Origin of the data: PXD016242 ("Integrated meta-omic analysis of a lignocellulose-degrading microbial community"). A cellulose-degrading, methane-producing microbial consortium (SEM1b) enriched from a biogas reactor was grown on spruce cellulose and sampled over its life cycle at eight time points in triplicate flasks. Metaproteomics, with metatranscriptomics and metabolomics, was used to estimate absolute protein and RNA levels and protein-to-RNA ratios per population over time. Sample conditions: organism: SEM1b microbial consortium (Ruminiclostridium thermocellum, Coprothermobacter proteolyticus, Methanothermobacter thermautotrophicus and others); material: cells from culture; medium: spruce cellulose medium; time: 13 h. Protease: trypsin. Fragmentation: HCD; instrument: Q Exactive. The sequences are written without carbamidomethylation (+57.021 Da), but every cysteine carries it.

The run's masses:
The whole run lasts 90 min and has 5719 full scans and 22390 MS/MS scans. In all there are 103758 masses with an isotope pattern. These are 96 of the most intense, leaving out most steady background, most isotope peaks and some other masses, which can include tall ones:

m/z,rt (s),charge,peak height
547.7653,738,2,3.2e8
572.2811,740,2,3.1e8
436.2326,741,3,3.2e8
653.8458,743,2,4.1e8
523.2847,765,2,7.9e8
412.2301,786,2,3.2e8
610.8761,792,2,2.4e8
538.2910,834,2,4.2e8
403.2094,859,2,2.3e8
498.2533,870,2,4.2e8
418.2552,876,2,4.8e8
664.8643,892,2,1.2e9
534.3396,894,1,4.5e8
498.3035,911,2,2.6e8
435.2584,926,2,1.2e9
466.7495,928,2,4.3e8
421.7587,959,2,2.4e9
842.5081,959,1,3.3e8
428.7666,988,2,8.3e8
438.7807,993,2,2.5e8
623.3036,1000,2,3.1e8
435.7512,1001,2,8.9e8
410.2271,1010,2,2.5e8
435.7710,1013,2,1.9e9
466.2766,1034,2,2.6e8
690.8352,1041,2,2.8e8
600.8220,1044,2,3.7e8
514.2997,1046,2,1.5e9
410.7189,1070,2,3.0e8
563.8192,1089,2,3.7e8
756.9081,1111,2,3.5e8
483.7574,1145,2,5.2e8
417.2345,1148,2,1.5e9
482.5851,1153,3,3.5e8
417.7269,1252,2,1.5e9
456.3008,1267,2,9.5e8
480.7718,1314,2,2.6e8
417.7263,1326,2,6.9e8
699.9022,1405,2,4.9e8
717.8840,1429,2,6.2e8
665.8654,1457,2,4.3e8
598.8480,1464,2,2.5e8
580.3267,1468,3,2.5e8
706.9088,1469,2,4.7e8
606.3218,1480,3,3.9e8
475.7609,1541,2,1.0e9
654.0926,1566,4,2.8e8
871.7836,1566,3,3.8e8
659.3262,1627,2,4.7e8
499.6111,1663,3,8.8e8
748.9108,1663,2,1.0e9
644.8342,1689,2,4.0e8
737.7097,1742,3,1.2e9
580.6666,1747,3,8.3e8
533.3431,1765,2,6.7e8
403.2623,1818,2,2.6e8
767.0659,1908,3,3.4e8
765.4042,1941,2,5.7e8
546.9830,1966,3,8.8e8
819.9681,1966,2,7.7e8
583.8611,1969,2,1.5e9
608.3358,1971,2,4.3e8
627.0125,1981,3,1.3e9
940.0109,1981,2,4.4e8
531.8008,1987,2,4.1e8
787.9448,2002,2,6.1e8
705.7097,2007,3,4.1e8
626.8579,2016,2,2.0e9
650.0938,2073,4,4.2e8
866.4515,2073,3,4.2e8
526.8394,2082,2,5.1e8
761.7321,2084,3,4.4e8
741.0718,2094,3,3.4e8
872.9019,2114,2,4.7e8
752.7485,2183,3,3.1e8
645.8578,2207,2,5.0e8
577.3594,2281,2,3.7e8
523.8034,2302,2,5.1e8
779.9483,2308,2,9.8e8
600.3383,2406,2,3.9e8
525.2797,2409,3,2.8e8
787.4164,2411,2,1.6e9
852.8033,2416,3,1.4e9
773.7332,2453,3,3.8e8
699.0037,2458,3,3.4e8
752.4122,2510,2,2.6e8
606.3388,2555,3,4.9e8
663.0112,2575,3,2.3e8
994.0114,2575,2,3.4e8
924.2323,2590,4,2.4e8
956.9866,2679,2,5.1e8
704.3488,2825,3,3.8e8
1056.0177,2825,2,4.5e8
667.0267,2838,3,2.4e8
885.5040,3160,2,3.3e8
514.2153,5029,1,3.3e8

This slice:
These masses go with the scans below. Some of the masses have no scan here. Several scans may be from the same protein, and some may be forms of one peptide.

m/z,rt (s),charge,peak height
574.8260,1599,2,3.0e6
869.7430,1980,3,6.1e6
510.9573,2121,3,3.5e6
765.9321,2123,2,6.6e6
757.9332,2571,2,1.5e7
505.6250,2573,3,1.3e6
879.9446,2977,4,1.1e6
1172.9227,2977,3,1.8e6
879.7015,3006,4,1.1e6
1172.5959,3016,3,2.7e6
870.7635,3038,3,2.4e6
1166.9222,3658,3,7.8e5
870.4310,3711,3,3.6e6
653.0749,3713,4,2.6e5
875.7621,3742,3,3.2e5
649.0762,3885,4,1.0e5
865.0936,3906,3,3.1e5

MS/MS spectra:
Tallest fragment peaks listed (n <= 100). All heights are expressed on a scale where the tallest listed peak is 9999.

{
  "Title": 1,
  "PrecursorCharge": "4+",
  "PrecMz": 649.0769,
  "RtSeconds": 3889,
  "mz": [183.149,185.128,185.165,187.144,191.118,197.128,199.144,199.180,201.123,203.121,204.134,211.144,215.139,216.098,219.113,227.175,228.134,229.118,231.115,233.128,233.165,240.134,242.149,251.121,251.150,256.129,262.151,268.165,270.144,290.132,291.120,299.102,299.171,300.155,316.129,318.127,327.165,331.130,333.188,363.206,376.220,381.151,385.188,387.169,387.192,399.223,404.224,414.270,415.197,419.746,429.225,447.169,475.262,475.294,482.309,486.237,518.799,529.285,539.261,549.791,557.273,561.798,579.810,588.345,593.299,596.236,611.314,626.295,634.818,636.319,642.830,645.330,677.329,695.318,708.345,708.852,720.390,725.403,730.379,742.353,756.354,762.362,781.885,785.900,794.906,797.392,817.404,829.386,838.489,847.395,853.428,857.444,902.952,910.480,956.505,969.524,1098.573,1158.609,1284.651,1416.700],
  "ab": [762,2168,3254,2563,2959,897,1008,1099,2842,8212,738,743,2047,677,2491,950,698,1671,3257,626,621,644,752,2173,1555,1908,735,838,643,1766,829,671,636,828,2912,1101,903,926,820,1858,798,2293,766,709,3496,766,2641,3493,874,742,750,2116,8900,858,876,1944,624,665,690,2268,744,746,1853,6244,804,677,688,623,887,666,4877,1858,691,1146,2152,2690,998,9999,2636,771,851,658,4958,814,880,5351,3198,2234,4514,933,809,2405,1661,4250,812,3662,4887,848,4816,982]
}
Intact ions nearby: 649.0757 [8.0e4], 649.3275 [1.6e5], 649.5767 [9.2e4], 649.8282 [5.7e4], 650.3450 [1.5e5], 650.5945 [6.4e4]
Suggested sequence: VMTATASQGLAFMWEMLHIAAASR
Confidence in the match: 0.99
Fragment ions:
mz,ion
262.151,y2+
333.188,y3+
404.224,y4+
475.262,y5+
588.345,y6+
725.403,y7+
363.206,y7++
838.489,y8+
419.746,y8++
969.524,y9+
1098.573,y10+
549.791,y10++
1284.651,y11+
642.830,y11++
708.345,y12++
781.885,y13++
817.404,y14++
231.115,b2+
847.395,b9+
385.188,b4-H2O+
486.237,b5-H2O+
557.273,b6-H2O+
829.386,b9-H2O+
203.121,a2+
185.128,int. LA
191.118,int. AF-CO
216.098,int. SQ
219.113,int. AF
242.149,int. GLA
251.150,int. LH
290.132,int. MW-CO
299.171,int. QGL
316.129,int. WE
318.127,int. MW
447.169,int. MWE
708.852,y12++ M+1

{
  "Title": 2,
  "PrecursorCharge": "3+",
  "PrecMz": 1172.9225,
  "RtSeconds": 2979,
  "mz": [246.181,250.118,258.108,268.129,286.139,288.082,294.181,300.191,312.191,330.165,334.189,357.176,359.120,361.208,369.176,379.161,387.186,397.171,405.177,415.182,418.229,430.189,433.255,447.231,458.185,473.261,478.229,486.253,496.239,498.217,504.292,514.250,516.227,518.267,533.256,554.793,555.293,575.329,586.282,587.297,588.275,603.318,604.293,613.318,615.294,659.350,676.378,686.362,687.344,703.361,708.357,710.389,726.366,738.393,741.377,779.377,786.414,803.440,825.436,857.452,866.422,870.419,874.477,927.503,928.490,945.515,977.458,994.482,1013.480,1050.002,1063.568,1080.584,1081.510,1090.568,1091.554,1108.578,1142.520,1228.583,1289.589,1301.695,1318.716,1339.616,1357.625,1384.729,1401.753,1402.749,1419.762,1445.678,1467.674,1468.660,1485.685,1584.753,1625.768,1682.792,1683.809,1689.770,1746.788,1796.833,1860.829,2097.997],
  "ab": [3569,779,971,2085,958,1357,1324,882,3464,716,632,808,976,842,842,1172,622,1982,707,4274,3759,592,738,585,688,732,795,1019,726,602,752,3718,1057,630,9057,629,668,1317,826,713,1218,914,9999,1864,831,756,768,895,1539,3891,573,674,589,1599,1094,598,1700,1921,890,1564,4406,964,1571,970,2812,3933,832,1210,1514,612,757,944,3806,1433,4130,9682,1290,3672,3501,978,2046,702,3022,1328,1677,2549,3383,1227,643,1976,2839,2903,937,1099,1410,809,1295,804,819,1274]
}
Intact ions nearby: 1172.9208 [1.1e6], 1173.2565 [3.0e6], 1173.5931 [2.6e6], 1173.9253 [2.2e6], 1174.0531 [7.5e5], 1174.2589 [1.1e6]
Suggested sequence: QIEPHVVAAYPITPSTEVVQEFSQYVAN(+0.98)GDVK
Confidence in the match: 0.99
Fragment ions:
mz,ion
246.181,y2+
361.208,y3+
418.229,y4+
533.256,y5+
604.293,y6+
703.361,y7+
866.422,y8+
994.482,y9+
1081.510,y10+
1228.583,y11+
1357.625,y12+
1485.685,y13+
1584.753,y14+
1683.809,y15+
2097.997,y19+
803.440,b7+
874.477,b8+
945.515,b9+
473.261,b9++
1108.578,b10+
554.793,b10++
603.318,b11++
1318.716,b12+
1419.762,b13+
710.389,b13++
516.227,y5-NH3+
586.282,y6-H2O+
977.458,y9-NH3+
1339.616,y12-H2O+
1467.674,y13-H2O+
1468.660,y13-NH3+
587.297,b5-H2O+
588.275,b5-NH3+
686.362,b6-H2O+
687.344,b6-NH3+
786.414,b7-NH3+
857.452,b8-NH3+
927.503,b9-H2O+
928.490,b9-NH3+
1090.568,b10-H2O+
1091.554,b10-NH3+
1301.695,b12-NH3+
1401.753,b13-H2O+
1080.584,a10+
258.108,int. QE
268.129,int. TPS-H2O
286.139,int. TPS
288.082,int. N(+0.98)GD
294.181,int. PIT-H2O
312.191,int. PIT
330.165,int. TEV
334.189,int. PHV
357.176,int. VQE
359.120,int. AN(+0.98)GD
379.161,int. SQY
387.186,int. TPST
405.177,int. QEF
415.182,int. PSTE
433.255,int. PHVV
478.229,int. SQYV
504.292,int. PHVVA
514.250,int. PSTEV
575.329,int. PHVVAA
613.318,int. PSTEVV
555.293,b10++ M+1
1402.749,b13-H2O+ M+1

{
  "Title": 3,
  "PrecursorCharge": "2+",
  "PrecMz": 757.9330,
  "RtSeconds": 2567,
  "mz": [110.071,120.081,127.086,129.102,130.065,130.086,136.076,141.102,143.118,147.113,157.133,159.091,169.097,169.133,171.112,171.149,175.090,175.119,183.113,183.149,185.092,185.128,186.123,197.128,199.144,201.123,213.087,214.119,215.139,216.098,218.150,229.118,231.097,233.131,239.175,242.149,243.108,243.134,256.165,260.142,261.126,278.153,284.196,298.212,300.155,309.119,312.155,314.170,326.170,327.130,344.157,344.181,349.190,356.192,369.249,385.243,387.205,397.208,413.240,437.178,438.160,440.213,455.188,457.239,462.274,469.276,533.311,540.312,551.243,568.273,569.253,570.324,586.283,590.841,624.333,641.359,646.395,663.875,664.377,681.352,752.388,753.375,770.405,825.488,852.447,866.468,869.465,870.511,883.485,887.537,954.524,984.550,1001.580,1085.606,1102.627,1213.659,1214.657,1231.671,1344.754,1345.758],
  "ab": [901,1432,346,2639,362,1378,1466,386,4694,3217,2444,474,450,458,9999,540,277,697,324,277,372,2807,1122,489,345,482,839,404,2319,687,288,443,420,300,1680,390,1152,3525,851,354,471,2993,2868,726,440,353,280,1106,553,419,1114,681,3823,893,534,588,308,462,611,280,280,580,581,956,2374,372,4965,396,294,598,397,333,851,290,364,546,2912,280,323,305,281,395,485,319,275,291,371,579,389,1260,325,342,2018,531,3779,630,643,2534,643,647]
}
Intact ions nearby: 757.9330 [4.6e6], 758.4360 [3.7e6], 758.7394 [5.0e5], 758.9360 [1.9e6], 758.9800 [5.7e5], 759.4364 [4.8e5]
Suggested sequence: VALETNQLIALAMK
Confidence in the match: 0.99
Fragment ions:
mz,ion
147.113,y1+
278.153,y2+
349.190,y3+
462.274,y4+
533.311,y5+
646.395,y6+
887.537,y8+
1001.580,y9+
1102.627,y10+
1231.671,y11+
1344.754,y12+
171.112,b2+
284.196,b3+
413.240,b4+
869.465,b8+
129.102,y1-H2O+
130.086,y1-NH3+
260.142,y2-H2O+
261.126,y2-NH3+
870.511,y8-NH3+
984.550,y9-NH3+
1085.606,y10-NH3+
1213.659,y11-H2O+
663.875,y12-H2O++
852.447,b8-NH3+
143.118,a2+
385.243,a4+
157.133,int. AL-CO
185.128,int. AL
213.087,int. ET-H2O
215.139,int. LE-CO
216.098,int. TN
231.097,int. ET
242.149,int. QL
243.108,int. NQ
243.134,int. LE
256.165,int. ALA
298.212,int. LIA
314.170,int. ALE
326.170,int. LET-H2O
344.157,int. TNQ
344.181,int. LET
356.192,int. NQL
369.249,int. IALA
387.205,int. ALAM
457.239,int. TNQL
469.276,int. NQLI
664.377,y12-H2O++ M+1
1214.657,y11-H2O+ M+1
1345.758,y12+ M+1

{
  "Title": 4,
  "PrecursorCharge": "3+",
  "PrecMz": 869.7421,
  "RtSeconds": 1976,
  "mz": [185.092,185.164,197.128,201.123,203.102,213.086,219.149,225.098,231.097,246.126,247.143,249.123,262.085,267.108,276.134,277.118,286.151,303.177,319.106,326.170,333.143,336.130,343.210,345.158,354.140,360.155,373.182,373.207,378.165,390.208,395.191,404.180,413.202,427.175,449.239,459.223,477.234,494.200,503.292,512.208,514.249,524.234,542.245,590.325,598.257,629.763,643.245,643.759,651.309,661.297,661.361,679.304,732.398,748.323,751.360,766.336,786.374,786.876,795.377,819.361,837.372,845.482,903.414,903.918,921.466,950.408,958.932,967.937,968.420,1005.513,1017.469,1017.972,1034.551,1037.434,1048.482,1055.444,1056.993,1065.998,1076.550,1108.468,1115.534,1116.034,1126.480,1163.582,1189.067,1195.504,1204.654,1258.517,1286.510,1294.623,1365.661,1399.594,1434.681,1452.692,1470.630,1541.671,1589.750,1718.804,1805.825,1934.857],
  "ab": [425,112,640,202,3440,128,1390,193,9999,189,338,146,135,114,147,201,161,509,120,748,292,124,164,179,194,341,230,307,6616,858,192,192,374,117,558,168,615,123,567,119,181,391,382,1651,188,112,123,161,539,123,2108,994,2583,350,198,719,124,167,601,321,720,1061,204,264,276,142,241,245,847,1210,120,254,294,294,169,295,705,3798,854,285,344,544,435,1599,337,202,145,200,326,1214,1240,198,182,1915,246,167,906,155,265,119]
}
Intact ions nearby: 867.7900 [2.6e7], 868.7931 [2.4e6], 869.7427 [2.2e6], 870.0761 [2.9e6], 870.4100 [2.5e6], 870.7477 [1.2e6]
Suggested sequence: TEFVPVESEHSAMSACLAASLSGAR
Confidence in the match: 0.99
Fragment ions:
mz,ion
303.177,y3+
390.208,y4+
503.292,y5+
590.325,y6+
661.361,y7+
732.398,y8+
845.482,y9+
1005.513,y10+
1076.550,y11+
1163.582,y12+
1294.623,y13+
1365.661,y14+
1452.692,y15+
1589.750,y16+
795.377,y16++
1718.804,y17+
1805.825,y18+
903.414,y18++
1934.857,y19+
967.937,y19++
1017.469,y20++
1065.998,y21++
1115.534,y22++
1189.067,y23++
231.097,b2+
378.165,b3+
477.234,b4+
766.336,b14++
286.151,y3-NH3+
373.182,y4-NH3+
1434.681,y15-H2O+
786.374,y16-H2O++
958.932,y19-H2O++
1056.993,y21-H2O++
213.086,b2-H2O+
360.155,b3-H2O+
459.223,b4-H2O+
203.102,a2+
449.239,a4+
197.128,int. VP
201.123,int. SL
219.149,int. FV-CO
225.098,int. HS
247.143,int. FV
249.123,int. EF-CO
267.108,int. EH
277.118,int. EF
319.106,int. SAC
326.170,int. PVE
336.130,int. SEH-H2O
345.158,int. ACL
354.140,int. SEH
413.202,int. PVES
427.175,int. HSAM
542.245,int. PVESE
679.304,int. PVESEH
786.876,y16-H2O++ M+1
903.918,y18++ M+1
1017.972,y20++ M+1
1116.034,y22++ M+1
Probable second peptide in the scan: TCNCGILGLGSSFPEK, charge 2, m/z 870.41; its peaks: b2+ 262.085, y3+ 373.207, y7+ 751.360, y9+ 921.466, y10+ 1034.551, y12+ 1204.654

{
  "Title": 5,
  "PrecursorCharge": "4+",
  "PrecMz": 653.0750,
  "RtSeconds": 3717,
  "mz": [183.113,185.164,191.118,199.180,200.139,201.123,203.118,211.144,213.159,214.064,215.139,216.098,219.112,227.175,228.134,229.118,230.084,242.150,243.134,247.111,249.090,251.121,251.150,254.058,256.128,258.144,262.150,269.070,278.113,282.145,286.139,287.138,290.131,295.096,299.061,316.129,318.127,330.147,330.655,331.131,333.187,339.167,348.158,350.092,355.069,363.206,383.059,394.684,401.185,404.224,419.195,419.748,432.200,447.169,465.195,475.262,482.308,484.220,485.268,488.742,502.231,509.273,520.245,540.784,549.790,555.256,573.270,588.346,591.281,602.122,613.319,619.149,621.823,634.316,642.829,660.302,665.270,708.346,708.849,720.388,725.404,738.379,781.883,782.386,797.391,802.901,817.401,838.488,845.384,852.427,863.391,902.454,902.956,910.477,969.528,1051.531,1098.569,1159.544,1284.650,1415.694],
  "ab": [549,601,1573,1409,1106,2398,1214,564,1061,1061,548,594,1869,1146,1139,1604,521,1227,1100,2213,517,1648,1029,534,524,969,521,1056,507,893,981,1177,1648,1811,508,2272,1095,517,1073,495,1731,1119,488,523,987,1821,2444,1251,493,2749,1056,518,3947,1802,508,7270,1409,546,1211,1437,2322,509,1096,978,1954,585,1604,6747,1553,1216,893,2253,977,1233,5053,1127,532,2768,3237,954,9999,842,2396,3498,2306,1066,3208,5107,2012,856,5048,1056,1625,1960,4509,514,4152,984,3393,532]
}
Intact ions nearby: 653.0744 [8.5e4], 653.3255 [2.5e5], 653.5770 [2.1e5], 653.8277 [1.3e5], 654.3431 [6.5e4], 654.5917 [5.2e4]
Relative to scan 1, this peptide measures about 15.99 Da heavier. The peaks in common include scan 1's y9+, y10+, y10++, y11+, y11++, y12++, y13++ and y14++. Shifted by that mass: that scan's b2+ to 247.111, b9+ to 863.391.
Suggested sequence: VM(+15.99)TATASQGLAFMWEMLHIAAASR
Confidence in the match: 0.99
Fragment ions:
mz,ion
262.150,y2+
333.187,y3+
404.224,y4+
475.262,y5+
588.346,y6+
725.404,y7+
363.206,y7++
838.488,y8+
419.748,y8++
969.528,y9+
485.268,y9++
1098.569,y10+
549.790,y10++
1284.650,y11+
642.829,y11++
1415.694,y12+
708.346,y12++
781.883,y13++
817.401,y14++
902.454,y16++
247.111,b2+
348.158,b3+
419.195,b4+
520.245,b5+
591.281,b6+
863.391,b9+
540.784,y10-H2O++
634.316,y11-NH3++
183.113,b2-CH4SO+
330.147,b3-H2O+
401.185,b4-H2O+
502.231,b5-H2O+
573.270,b6-H2O+
660.302,b7-H2O+
845.384,b9-H2O+
191.118,int. AF-CO
216.098,int. SQ
219.112,int. AF
242.150,int. GLA
249.090,int. M(+15.99)T
251.150,int. LH
290.131,int. MW-CO
316.129,int. WE
318.127,int. MW
447.169,int. MWE
465.195,int. FMW
708.849,y12++ M+1
782.386,y13++ M+1
902.956,y16++ M+1

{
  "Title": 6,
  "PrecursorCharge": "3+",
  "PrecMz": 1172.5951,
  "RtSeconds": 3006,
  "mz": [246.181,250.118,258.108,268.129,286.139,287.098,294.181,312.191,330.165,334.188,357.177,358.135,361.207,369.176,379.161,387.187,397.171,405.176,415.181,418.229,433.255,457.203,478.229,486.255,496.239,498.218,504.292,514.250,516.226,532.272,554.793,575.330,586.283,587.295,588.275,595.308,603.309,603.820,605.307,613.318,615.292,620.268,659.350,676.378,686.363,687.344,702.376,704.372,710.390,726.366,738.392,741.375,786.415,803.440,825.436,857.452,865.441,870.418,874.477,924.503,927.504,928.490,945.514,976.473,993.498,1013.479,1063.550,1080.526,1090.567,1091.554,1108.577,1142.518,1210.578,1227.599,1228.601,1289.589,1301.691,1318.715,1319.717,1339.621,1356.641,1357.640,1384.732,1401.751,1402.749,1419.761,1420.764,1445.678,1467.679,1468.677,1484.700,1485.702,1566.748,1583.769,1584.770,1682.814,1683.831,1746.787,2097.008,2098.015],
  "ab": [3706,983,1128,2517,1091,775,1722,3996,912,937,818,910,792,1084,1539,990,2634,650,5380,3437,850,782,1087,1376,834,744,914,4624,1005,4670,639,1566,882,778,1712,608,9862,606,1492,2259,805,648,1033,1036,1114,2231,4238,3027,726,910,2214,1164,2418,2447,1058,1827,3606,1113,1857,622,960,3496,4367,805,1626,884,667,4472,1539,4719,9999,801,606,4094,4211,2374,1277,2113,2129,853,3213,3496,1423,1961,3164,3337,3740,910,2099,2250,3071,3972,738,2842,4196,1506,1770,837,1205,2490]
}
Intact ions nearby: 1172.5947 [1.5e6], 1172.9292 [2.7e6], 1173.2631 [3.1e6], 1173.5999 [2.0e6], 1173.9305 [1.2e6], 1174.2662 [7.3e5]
Compared with scan 2, this peptide measures about 0.98 Da lighter. Recurring here: that scan's b10+, b10++, b12+, b13+, b13++, y2+, y3+ and y4+. Shifted by that mass: scan 2's y5+ to 532.272, y6+ to 603.309, y7+ to 702.376, y8+ to 865.441, y9+ to 993.498.
Suggested sequence: QIEPHVVAAYPITPSTEVVQEFSQYVANGDVK
Confidence in the match: 0.99
Fragment ions:
mz,ion
246.181,y2+
361.207,y3+
418.229,y4+
532.272,y5+
603.309,y6+
702.376,y7+
865.441,y8+
993.498,y9+
1080.526,y10+
1227.599,y11+
1356.641,y12+
1484.700,y13+
1583.769,y14+
2097.008,y19+
605.307,b5+
704.372,b6+
803.440,b7+
874.477,b8+
945.514,b9+
1108.577,b10+
554.793,b10++
1318.715,b12+
1419.761,b13+
710.390,b13++
586.283,y6-NH3+
976.473,y9-NH3+
1210.578,y11-NH3+
1339.621,y12-NH3+
1467.679,y13-NH3+
1566.748,y14-NH3+
587.295,b5-H2O+
588.275,b5-NH3+
686.363,b6-H2O+
687.344,b6-NH3+
786.415,b7-NH3+
857.452,b8-NH3+
927.504,b9-H2O+
928.490,b9-NH3+
1090.567,b10-H2O+
1091.554,b10-NH3+
1301.691,b12-NH3+
1401.751,b13-H2O+
676.378,a6+
258.108,int. QE
268.129,int. TPS-H2O
286.139,int. TPS
287.098,int. NGD
294.181,int. PIT-H2O
312.191,int. PIT
330.165,int. TEV
334.188,int. PHV
357.177,int. VQE
358.135,int. ANGD
379.161,int. SQY
387.187,int. TPST
405.176,int. QEF
415.181,int. PSTE
433.255,int. PHVV
478.229,int. SQYV
504.292,int. PHVVA
514.250,int. PSTEV
575.330,int. PHVVAA
613.318,int. PSTEVV
1228.601,y11+ M+1
1319.717,b12+ M+1
1357.640,y12+ M+1
1402.749,b13-H2O+ M+1
1420.764,b13+ M+1
1468.677,y13-NH3+ M+1
1485.702,y13+ M+1
1584.770,y14+ M+1
2098.015,y19+ M+1

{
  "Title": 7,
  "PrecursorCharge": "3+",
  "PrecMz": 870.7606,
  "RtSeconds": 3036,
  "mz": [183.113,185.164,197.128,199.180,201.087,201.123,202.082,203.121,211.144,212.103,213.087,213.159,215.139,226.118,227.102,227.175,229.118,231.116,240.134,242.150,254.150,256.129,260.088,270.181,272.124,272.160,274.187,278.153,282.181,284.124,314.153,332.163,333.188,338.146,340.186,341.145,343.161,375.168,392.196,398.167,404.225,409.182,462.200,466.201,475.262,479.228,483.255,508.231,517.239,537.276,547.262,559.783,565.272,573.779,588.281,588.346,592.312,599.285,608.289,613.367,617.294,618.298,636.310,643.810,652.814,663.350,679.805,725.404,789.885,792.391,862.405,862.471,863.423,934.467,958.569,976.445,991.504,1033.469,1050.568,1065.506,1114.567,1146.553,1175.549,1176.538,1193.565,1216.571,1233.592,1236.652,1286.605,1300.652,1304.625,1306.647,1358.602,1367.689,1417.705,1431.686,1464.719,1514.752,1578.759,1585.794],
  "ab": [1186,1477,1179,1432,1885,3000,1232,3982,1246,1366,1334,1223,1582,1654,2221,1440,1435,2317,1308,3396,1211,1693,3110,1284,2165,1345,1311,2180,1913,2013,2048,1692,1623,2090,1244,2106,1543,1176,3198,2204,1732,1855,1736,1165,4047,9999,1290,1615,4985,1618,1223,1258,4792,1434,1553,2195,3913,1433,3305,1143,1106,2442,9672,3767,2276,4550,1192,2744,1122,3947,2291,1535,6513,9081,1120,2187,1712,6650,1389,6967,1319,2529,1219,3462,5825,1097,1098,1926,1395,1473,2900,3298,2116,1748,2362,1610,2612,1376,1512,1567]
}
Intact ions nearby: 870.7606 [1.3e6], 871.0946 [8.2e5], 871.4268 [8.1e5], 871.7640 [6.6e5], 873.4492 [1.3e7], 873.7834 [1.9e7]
Suggested sequence: VMTATASQGLAFMWEM(+15.99)LHIAAASR via the M+1 peak
Confidence in the match: 0.85
Alternative assignments: anything else [0.15]
Fragment ions:
mz,ion
333.188,y3+
404.225,y4+
475.262,y5+
588.346,y6+
725.404,y7+
1114.567,y10+
1300.652,y11+
1431.686,y12+
1578.759,y13+
789.885,y13++
231.116,b2+
332.163,b3+
1050.568,y10-CH4SO+
1236.652,y11-CH4SO+
1367.689,y12-CH4SO+
1514.752,y13-CH4SO+
1585.794,y14-CH4SO+
314.153,b3-H2O+
203.121,a2+

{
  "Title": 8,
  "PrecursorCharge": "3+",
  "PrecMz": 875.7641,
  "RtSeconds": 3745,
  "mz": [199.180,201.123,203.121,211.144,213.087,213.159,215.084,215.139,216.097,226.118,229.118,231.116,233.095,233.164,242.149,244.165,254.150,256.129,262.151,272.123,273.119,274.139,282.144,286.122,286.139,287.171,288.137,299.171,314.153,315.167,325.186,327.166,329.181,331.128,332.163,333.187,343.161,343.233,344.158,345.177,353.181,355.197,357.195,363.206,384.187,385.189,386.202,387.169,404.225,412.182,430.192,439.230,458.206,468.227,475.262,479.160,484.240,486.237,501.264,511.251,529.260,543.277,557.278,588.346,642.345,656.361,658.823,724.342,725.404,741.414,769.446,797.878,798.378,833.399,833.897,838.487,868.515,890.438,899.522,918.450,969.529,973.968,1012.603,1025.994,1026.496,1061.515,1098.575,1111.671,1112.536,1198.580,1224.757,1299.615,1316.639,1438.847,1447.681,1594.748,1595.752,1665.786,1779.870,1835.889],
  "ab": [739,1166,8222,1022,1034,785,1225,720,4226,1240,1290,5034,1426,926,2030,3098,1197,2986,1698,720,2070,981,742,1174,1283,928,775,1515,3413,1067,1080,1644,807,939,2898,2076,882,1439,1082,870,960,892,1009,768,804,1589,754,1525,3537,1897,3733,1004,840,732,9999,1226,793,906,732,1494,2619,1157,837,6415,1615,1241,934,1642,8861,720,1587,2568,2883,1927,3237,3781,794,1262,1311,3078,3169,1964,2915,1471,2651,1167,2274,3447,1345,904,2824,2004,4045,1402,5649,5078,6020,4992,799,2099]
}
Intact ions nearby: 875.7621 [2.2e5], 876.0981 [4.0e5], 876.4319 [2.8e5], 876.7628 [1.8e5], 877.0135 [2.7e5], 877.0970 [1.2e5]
Compared with scan 5, the neutral mass is about 16.00 Da heavier. Recurring here: that scan's y2+, y3+, y4+, y5+, y6+, y7+, y7++ and y8+.
Suggested sequence: VMTATASQGLAFMW(+15.99)EM(+15.99)LHIAAASR
Confidence in the match: 0.85
Alternative assignments: anything else [0.15]
Fragment ions:
mz,ion
262.151,y2+
333.187,y3+
404.225,y4+
475.262,y5+
588.346,y6+
725.404,y7+
363.206,y7++
838.487,y8+
1316.639,y11+
658.823,y11++
1447.681,y12+
724.342,y12++
1594.748,y13+
797.878,y13++
1665.786,y14+
833.399,y14++
1835.889,y16+
918.450,y16++
1025.994,y18++
1061.515,y19++
231.116,b2+
332.163,b3+
1299.615,y11-NH3+
973.968,y17-NH3++
314.153,b3-H2O+
385.189,b4-H2O+
486.237,b5-H2O+
557.278,b6-H2O+
203.121,a2+
215.084,int. MT-H2O
216.097,int. SQ
233.095,int. MT
242.149,int. GLA
256.129,int. TAT-H2O
273.119,int. SQG
274.139,int. TAT
299.171,int. QGL
344.158,int. ASQG
345.177,int. TATA
386.202,int. SQGL
479.160,int. W(+15.99)EM(+15.99)
798.378,y13++ M+1
833.897,y14++ M+1
1026.496,y18++ M+1
1595.752,y13+ M+1

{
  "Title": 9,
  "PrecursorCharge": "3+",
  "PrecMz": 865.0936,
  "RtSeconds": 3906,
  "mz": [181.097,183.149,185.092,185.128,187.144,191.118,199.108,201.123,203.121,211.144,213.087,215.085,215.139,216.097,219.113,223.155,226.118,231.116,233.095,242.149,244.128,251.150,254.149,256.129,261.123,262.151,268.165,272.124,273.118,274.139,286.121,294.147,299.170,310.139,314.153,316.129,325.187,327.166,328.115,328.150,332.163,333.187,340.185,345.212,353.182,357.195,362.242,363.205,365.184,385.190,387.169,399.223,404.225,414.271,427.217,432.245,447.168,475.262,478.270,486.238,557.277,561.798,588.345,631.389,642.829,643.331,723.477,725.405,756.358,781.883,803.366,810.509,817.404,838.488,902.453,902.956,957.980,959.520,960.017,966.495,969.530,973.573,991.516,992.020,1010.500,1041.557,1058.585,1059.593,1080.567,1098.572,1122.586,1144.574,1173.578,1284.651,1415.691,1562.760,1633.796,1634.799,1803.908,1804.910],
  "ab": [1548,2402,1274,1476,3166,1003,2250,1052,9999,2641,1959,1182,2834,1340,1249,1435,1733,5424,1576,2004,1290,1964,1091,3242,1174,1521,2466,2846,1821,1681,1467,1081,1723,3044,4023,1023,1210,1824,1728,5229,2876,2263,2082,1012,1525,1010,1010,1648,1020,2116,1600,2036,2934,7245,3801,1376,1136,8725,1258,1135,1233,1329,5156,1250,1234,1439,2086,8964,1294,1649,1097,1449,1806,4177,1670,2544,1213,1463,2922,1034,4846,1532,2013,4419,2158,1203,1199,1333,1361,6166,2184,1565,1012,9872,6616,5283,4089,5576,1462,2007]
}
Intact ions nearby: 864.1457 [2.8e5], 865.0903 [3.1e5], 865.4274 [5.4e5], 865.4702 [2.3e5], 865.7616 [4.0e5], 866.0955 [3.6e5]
The same neutral mass as scan 1, at another charge and at about the same time. The peaks in common include scan 1's y7++, y8+, y9+, y10+, y11+, y11++, y13++ and y14++.
Suggested sequence: VMTATASQGLAFMWEMLHIAAASR
Confidence in the match: 0.99
Fragment ions:
mz,ion
262.151,y2+
333.187,y3+
404.225,y4+
475.262,y5+
588.345,y6+
725.405,y7+
363.205,y7++
838.488,y8+
969.530,y9+
1098.572,y10+
1284.651,y11+
642.829,y11++
1415.691,y12+
1562.760,y13+
781.883,y13++
1633.796,y14+
817.404,y14++
1803.908,y16+
902.453,y16++
231.116,b2+
332.163,b3+
1080.567,y10-H2O+
1173.578,y22-NH3++
314.153,b3-H2O+
385.190,b4-H2O+
486.238,b5-H2O+
557.277,b6-H2O+
203.121,a2+
185.128,int. LA
191.118,int. AF-CO
215.085,int. MT-H2O
216.097,int. SQ
219.113,int. AF
223.155,int. LH-CO
226.118,int. ATA-H2O
233.095,int. MT
242.149,int. GLA
244.128,int. ATA
251.150,int. LH
256.129,int. TAT-H2O
273.118,int. SQG
274.139,int. TAT
299.170,int. QGL
316.129,int. WE
447.168,int. MWE
643.331,y11++ M+1
902.956,y16++ M+1
1634.799,y14+ M+1
1804.910,y16+ M+1

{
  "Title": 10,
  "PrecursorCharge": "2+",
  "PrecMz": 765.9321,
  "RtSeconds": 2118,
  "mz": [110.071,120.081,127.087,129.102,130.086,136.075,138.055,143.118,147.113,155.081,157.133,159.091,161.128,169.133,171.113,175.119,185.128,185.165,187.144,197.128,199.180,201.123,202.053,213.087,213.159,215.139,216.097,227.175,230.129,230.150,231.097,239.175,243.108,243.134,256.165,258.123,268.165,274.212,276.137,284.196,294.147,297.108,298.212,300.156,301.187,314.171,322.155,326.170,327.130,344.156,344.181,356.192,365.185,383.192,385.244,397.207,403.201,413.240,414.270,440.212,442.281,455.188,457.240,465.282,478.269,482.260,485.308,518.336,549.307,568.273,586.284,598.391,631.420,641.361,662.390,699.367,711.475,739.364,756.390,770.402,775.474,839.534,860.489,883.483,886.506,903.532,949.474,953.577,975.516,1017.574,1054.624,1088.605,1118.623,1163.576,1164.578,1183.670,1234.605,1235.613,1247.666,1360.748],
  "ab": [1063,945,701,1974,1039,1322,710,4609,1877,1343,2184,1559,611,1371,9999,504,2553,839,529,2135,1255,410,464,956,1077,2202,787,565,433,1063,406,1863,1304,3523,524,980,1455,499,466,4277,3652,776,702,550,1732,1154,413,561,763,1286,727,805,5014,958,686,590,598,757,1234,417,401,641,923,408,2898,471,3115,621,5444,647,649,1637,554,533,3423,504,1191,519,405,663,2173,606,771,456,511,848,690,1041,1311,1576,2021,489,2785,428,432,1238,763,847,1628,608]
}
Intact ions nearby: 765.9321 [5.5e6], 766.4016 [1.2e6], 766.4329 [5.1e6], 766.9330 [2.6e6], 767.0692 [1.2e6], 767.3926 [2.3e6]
Relative to scan 3, the neutral mass is about 16.00 Da heavier. Shared peaks include scan 3's b2+, b3+, b4+ and y1+. Moved by the same mass: that scan's y2+ to 294.147, y3+ to 365.185, y4+ to 478.269, y5+ to 549.307, y6+ to 662.390.
Suggested sequence: VALETNQLIALAM(+15.99)K
Confidence in the match: 0.99
Fragment ions:
mz,ion
147.113,y1+
294.147,y2+
365.185,y3+
478.269,y4+
549.307,y5+
662.390,y6+
775.474,y7+
903.532,y8+
1017.574,y9+
1118.623,y10+
1247.666,y11+
1360.748,y12+
171.113,b2+
284.196,b3+
413.240,b4+
756.390,b7+
129.102,y1-H2O+
130.086,y1-NH3+
230.150,y2-CH4SO+
276.137,y2-H2O+
301.187,y3-CH4SO+
414.270,y4-CH4SO+
485.308,y5-CH4SO+
598.391,y6-CH4SO+
711.475,y7-CH4SO+
839.534,y8-CH4SO+
886.506,y8-NH3+
953.577,y9-CH4SO+
1054.624,y10-CH4SO+
1183.670,y11-CH4SO+
739.364,b7-NH3+
143.118,a2+
385.244,a4+
157.133,int. AL-CO
185.128,int. AL
199.180,int. LI-CO
213.087,int. ET-H2O
215.139,int. LE-CO
216.097,int. TN
227.175,int. LI
231.097,int. ET
243.108,int. NQ
243.134,int. LE
256.165,int. ALA
298.212,int. LIA
314.171,int. ALE
326.170,int. LET-H2O
344.156,int. TNQ
344.181,int. LET
356.192,int. NQL
403.201,int. ALAM(+15.99)
457.240,int. TNQL

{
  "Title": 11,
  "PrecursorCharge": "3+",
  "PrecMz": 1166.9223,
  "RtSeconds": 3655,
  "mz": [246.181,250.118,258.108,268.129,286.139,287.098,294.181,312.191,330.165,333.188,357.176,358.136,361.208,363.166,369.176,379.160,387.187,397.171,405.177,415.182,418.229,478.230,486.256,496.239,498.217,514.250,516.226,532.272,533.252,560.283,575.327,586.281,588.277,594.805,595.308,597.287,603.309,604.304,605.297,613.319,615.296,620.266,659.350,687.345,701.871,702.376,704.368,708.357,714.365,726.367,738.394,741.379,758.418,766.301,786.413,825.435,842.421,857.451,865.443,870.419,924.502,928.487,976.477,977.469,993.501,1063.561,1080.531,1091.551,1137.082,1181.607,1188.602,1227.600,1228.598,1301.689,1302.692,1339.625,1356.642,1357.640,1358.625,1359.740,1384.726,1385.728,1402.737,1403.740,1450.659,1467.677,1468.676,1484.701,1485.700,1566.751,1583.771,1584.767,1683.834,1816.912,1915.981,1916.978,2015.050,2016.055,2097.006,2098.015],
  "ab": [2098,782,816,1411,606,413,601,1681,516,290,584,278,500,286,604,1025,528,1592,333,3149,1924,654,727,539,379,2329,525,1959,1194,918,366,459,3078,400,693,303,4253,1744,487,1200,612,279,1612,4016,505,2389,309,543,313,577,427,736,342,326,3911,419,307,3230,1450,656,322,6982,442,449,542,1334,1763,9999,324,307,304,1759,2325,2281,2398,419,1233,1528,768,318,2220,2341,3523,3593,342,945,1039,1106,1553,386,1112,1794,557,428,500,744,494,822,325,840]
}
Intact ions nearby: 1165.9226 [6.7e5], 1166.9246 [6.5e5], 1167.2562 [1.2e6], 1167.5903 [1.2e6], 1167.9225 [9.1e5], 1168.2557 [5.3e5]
Against scan 6, the neutral mass is about 17.02 Da lighter. The peaks in common include that scan's y8+, y9+, y10+, y11+, y12+, y13+, y14+ and y19+. Moved by the same mass: scan 6's b5+ to 588.277, b6+ to 687.345, b7+ to 786.413, b8+ to 857.451, b9+ to 928.487.
Suggested sequence: (-17.03)-QIEPHVVAAYPITPSTEVVQEFSQYVANGDVK
Confidence in the match: 0.99
Fragment ions:
mz,ion
246.181,y2+
361.208,y3+
418.229,y4+
532.272,y5+
603.309,y6+
702.376,y7+
865.443,y8+
993.501,y9+
1080.531,y10+
1227.600,y11+
1356.642,y12+
1484.701,y13+
1583.771,y14+
2097.006,y19+
588.277,b5+
687.345,b6+
786.413,b7+
857.451,b8+
928.487,b9+
1091.551,b10+
1188.602,b11+
594.805,b11++
1301.689,b12+
1402.737,b13+
701.871,b13++
1816.912,b17+
1915.981,b18+
2015.050,b19+
586.281,y6-NH3+
976.477,y9-NH3+
605.297,y11-H2O++
1339.625,y12-NH3+
1467.677,y13-NH3+
1566.751,y14-NH3+
1384.726,b13-H2O+
560.283,a5+
659.350,a6+
758.418,a7+
1063.561,a10+
258.108,int. QE
268.129,int. TPS-H2O
286.139,int. TPS
287.098,int. NGD
294.181,int. PIT-H2O
312.191,int. PIT
330.165,int. TEV
357.176,int. VQE
358.136,int. ANGD
363.166,int. FSQ
379.160,int. SQY
387.187,int. TPST
405.177,int. QEF
415.182,int. PSTE
478.230,int. SQYV
514.250,int. PSTEV
575.327,int. PHVVAA
613.319,int. PSTEVV
1228.598,y11+ M+1
1302.692,b12+ M+1
1357.640,y12+ M+1
1385.728,b13-H2O+ M+1
1403.740,b13+ M+1
1468.676,y13-NH3+ M+1
1485.700,y13+ M+1
1584.767,y14+ M+1
1916.978,b18+ M+1
2016.055,b19+ M+1

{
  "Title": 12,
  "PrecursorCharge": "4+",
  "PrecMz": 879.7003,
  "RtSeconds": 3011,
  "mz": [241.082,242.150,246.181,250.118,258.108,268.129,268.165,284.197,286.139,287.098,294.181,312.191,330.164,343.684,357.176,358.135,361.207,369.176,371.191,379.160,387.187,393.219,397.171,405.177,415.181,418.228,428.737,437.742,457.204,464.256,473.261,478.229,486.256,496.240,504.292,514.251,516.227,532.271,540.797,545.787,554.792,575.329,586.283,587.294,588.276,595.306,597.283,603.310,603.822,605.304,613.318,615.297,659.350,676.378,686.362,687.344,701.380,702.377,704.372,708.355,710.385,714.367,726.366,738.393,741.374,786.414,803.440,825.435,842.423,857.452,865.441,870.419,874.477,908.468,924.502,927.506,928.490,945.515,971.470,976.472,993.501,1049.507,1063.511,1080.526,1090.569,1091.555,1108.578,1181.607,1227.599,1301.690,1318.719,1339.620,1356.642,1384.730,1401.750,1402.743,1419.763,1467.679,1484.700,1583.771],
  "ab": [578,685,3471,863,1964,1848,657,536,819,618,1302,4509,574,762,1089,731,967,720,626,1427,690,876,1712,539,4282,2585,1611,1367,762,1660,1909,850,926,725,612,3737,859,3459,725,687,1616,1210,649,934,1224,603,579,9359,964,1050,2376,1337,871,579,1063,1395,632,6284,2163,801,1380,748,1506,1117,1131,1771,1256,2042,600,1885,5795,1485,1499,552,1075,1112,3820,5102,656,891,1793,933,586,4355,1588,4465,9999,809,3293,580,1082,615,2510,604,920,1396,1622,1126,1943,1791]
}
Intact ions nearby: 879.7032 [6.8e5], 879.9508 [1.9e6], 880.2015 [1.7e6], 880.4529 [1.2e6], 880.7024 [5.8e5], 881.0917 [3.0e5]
The same neutral mass as scan 6, in a different charge state and at about the same time. Shared peaks include that scan's y7+, y8+, y9+, y10+, y11+, y12+, y13+ and y14+.
Suggested sequence: QIEPHVVAAYPITPSTEVVQEFSQYVANGDVK
Confidence in the match: 0.99
Fragment ions:
mz,ion
246.181,y2+
361.207,y3+
418.228,y4+
532.271,y5+
603.310,y6+
702.377,y7+
865.441,y8+
993.501,y9+
1080.526,y10+
1227.599,y11+
1356.642,y12+
1484.700,y13+
1583.771,y14+
242.150,b2+
371.191,b3+
605.304,b5+
704.372,b6+
803.440,b7+
874.477,b8+
437.742,b8++
945.515,b9+
473.261,b9++
1108.578,b10+
554.792,b10++
1318.719,b12+
1419.763,b13+
710.385,b13++
586.283,y6-NH3+
976.472,y9-NH3+
1063.511,y10-NH3+
1339.620,y12-NH3+
1467.679,y13-NH3+
587.294,b5-H2O+
588.276,b5-NH3+
686.362,b6-H2O+
687.344,b6-NH3+
343.684,b6-H2O++
786.414,b7-NH3+
393.219,b7-H2O++
857.452,b8-NH3+
428.737,b8-H2O++
927.506,b9-H2O+
928.490,b9-NH3+
464.256,b9-H2O++
1090.569,b10-H2O+
1091.555,b10-NH3+
545.787,b10-H2O++
1301.690,b12-NH3+
1401.750,b13-H2O+
1402.743,b13-NH3+
701.380,b13-H2O++
908.468,b17-H2O++
676.378,a6+
258.108,int. QE
268.129,int. TPS-H2O
286.139,int. TPS
287.098,int. NGD
294.181,int. PIT-H2O
312.191,int. PIT
330.164,int. TEV
357.176,int. VQE
358.135,int. ANGD
379.160,int. SQY
387.187,int. TPST
405.177,int. QEF
415.181,int. PSTE
478.229,int. SQYV
504.292,int. PHVVA
514.251,int. PSTEV
575.329,int. PHVVAA
613.318,int. PSTEVV

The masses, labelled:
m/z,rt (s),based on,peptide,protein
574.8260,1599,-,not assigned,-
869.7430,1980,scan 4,TEFVPVESEHSAMSACLAASLSGAR,Pyruvate synthase subunit PorA (Pyruvate oxidoreductasealpha chain) (POR) (Pyruvic-ferredoxin oxidoreductase subunit alpha) (B5Y9Q8)
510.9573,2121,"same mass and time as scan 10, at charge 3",VALETNQLIALAM(+15.99)K,Pyruvate synthase subunit PorA (Pyruvate oxidoreductasealpha chain) (POR) (Pyruvic-ferredoxin oxidoreductase subunit alpha) (B5Y9Q8)
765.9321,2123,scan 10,VALETNQLIALAM(+15.99)K,Pyruvate synthase subunit PorA (Pyruvate oxidoreductasealpha chain) (POR) (Pyruvic-ferredoxin oxidoreductase subunit alpha) (B5Y9Q8)
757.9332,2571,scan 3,VALETNQLIALAMK,Pyruvate synthase subunit PorA (Pyruvate oxidoreductasealpha chain) (POR) (Pyruvic-ferredoxin oxidoreductase subunit alpha) (B5Y9Q8)
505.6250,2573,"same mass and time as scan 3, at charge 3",VALETNQLIALAMK,Pyruvate synthase subunit PorA (Pyruvate oxidoreductasealpha chain) (POR) (Pyruvic-ferredoxin oxidoreductase subunit alpha) (B5Y9Q8)
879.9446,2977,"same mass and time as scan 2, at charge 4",QIEPHVVAAYPITPSTEVVQEFSQYVAN(+0.98)GDVK,Pyruvate synthase subunit PorA (Pyruvate oxidoreductasealpha chain) (POR) (Pyruvic-ferredoxin oxidoreductase subunit alpha) (B5Y9Q8)
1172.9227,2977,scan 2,QIEPHVVAAYPITPSTEVVQEFSQYVAN(+0.98)GDVK,Pyruvate synthase subunit PorA (Pyruvate oxidoreductasealpha chain) (POR) (Pyruvic-ferredoxin oxidoreductase subunit alpha) (B5Y9Q8)
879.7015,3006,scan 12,QIEPHVVAAYPITPSTEVVQEFSQYVANGDVK,Pyruvate synthase subunit PorA (Pyruvate oxidoreductasealpha chain) (POR) (Pyruvic-ferredoxin oxidoreductase subunit alpha) (B5Y9Q8)
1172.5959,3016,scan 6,QIEPHVVAAYPITPSTEVVQEFSQYVANGDVK,Pyruvate synthase subunit PorA (Pyruvate oxidoreductasealpha chain) (POR) (Pyruvic-ferredoxin oxidoreductase subunit alpha) (B5Y9Q8)
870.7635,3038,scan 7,VMTATASQGLAFMWEM(+15.99)LHIAAASR via the M+1 peak,Pyruvate synthase subunit PorA (Pyruvate oxidoreductasealpha chain) (POR) (Pyruvic-ferredoxin oxidoreductase subunit alpha) (B5Y9Q8)
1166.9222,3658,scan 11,(-17.03)-QIEPHVVAAYPITPSTEVVQEFSQYVANGDVK,Pyruvate synthase subunit PorA (Pyruvate oxidoreductasealpha chain) (POR) (Pyruvic-ferredoxin oxidoreductase subunit alpha) (B5Y9Q8)
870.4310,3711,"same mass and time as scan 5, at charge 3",VM(+15.99)TATASQGLAFMWEMLHIAAASR,Pyruvate synthase subunit PorA (Pyruvate oxidoreductasealpha chain) (POR) (Pyruvic-ferredoxin oxidoreductase subunit alpha) (B5Y9Q8)
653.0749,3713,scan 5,VM(+15.99)TATASQGLAFMWEMLHIAAASR,Pyruvate synthase subunit PorA (Pyruvate oxidoreductasealpha chain) (POR) (Pyruvic-ferredoxin oxidoreductase subunit alpha) (B5Y9Q8)
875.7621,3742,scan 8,VMTATASQGLAFMW(+15.99)EM(+15.99)LHIAAASR,Pyruvate synthase subunit PorA (Pyruvate oxidoreductasealpha chain) (POR) (Pyruvic-ferredoxin oxidoreductase subunit alpha) (B5Y9Q8)
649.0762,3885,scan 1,VMTATASQGLAFMWEMLHIAAASR,Pyruvate synthase subunit PorA (Pyruvate oxidoreductasealpha chain) (POR) (Pyruvic-ferredoxin oxidoreductase subunit alpha) (B5Y9Q8)
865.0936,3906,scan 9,VMTATASQGLAFMWEMLHIAAASR,Pyruvate synthase subunit PorA (Pyruvate oxidoreductasealpha chain) (POR) (Pyruvic-ferredoxin oxidoreductase subunit alpha) (B5Y9Q8)

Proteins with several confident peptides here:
- Scans 1, 2, 3, 4, 5, 6, 7, 8, 9, 10, 11 and 12: 4 peptides of Pyruvate synthase subunit PorA (Pyruvate oxidoreductasealpha chain) (POR) (Pyruvic-ferredoxin oxidoreductase subunit alpha) (COPRO5265_1197, B5Y9Q8, Coprothermobacter proteolyticus). These scans cover residues 3-97 of its 392 residues.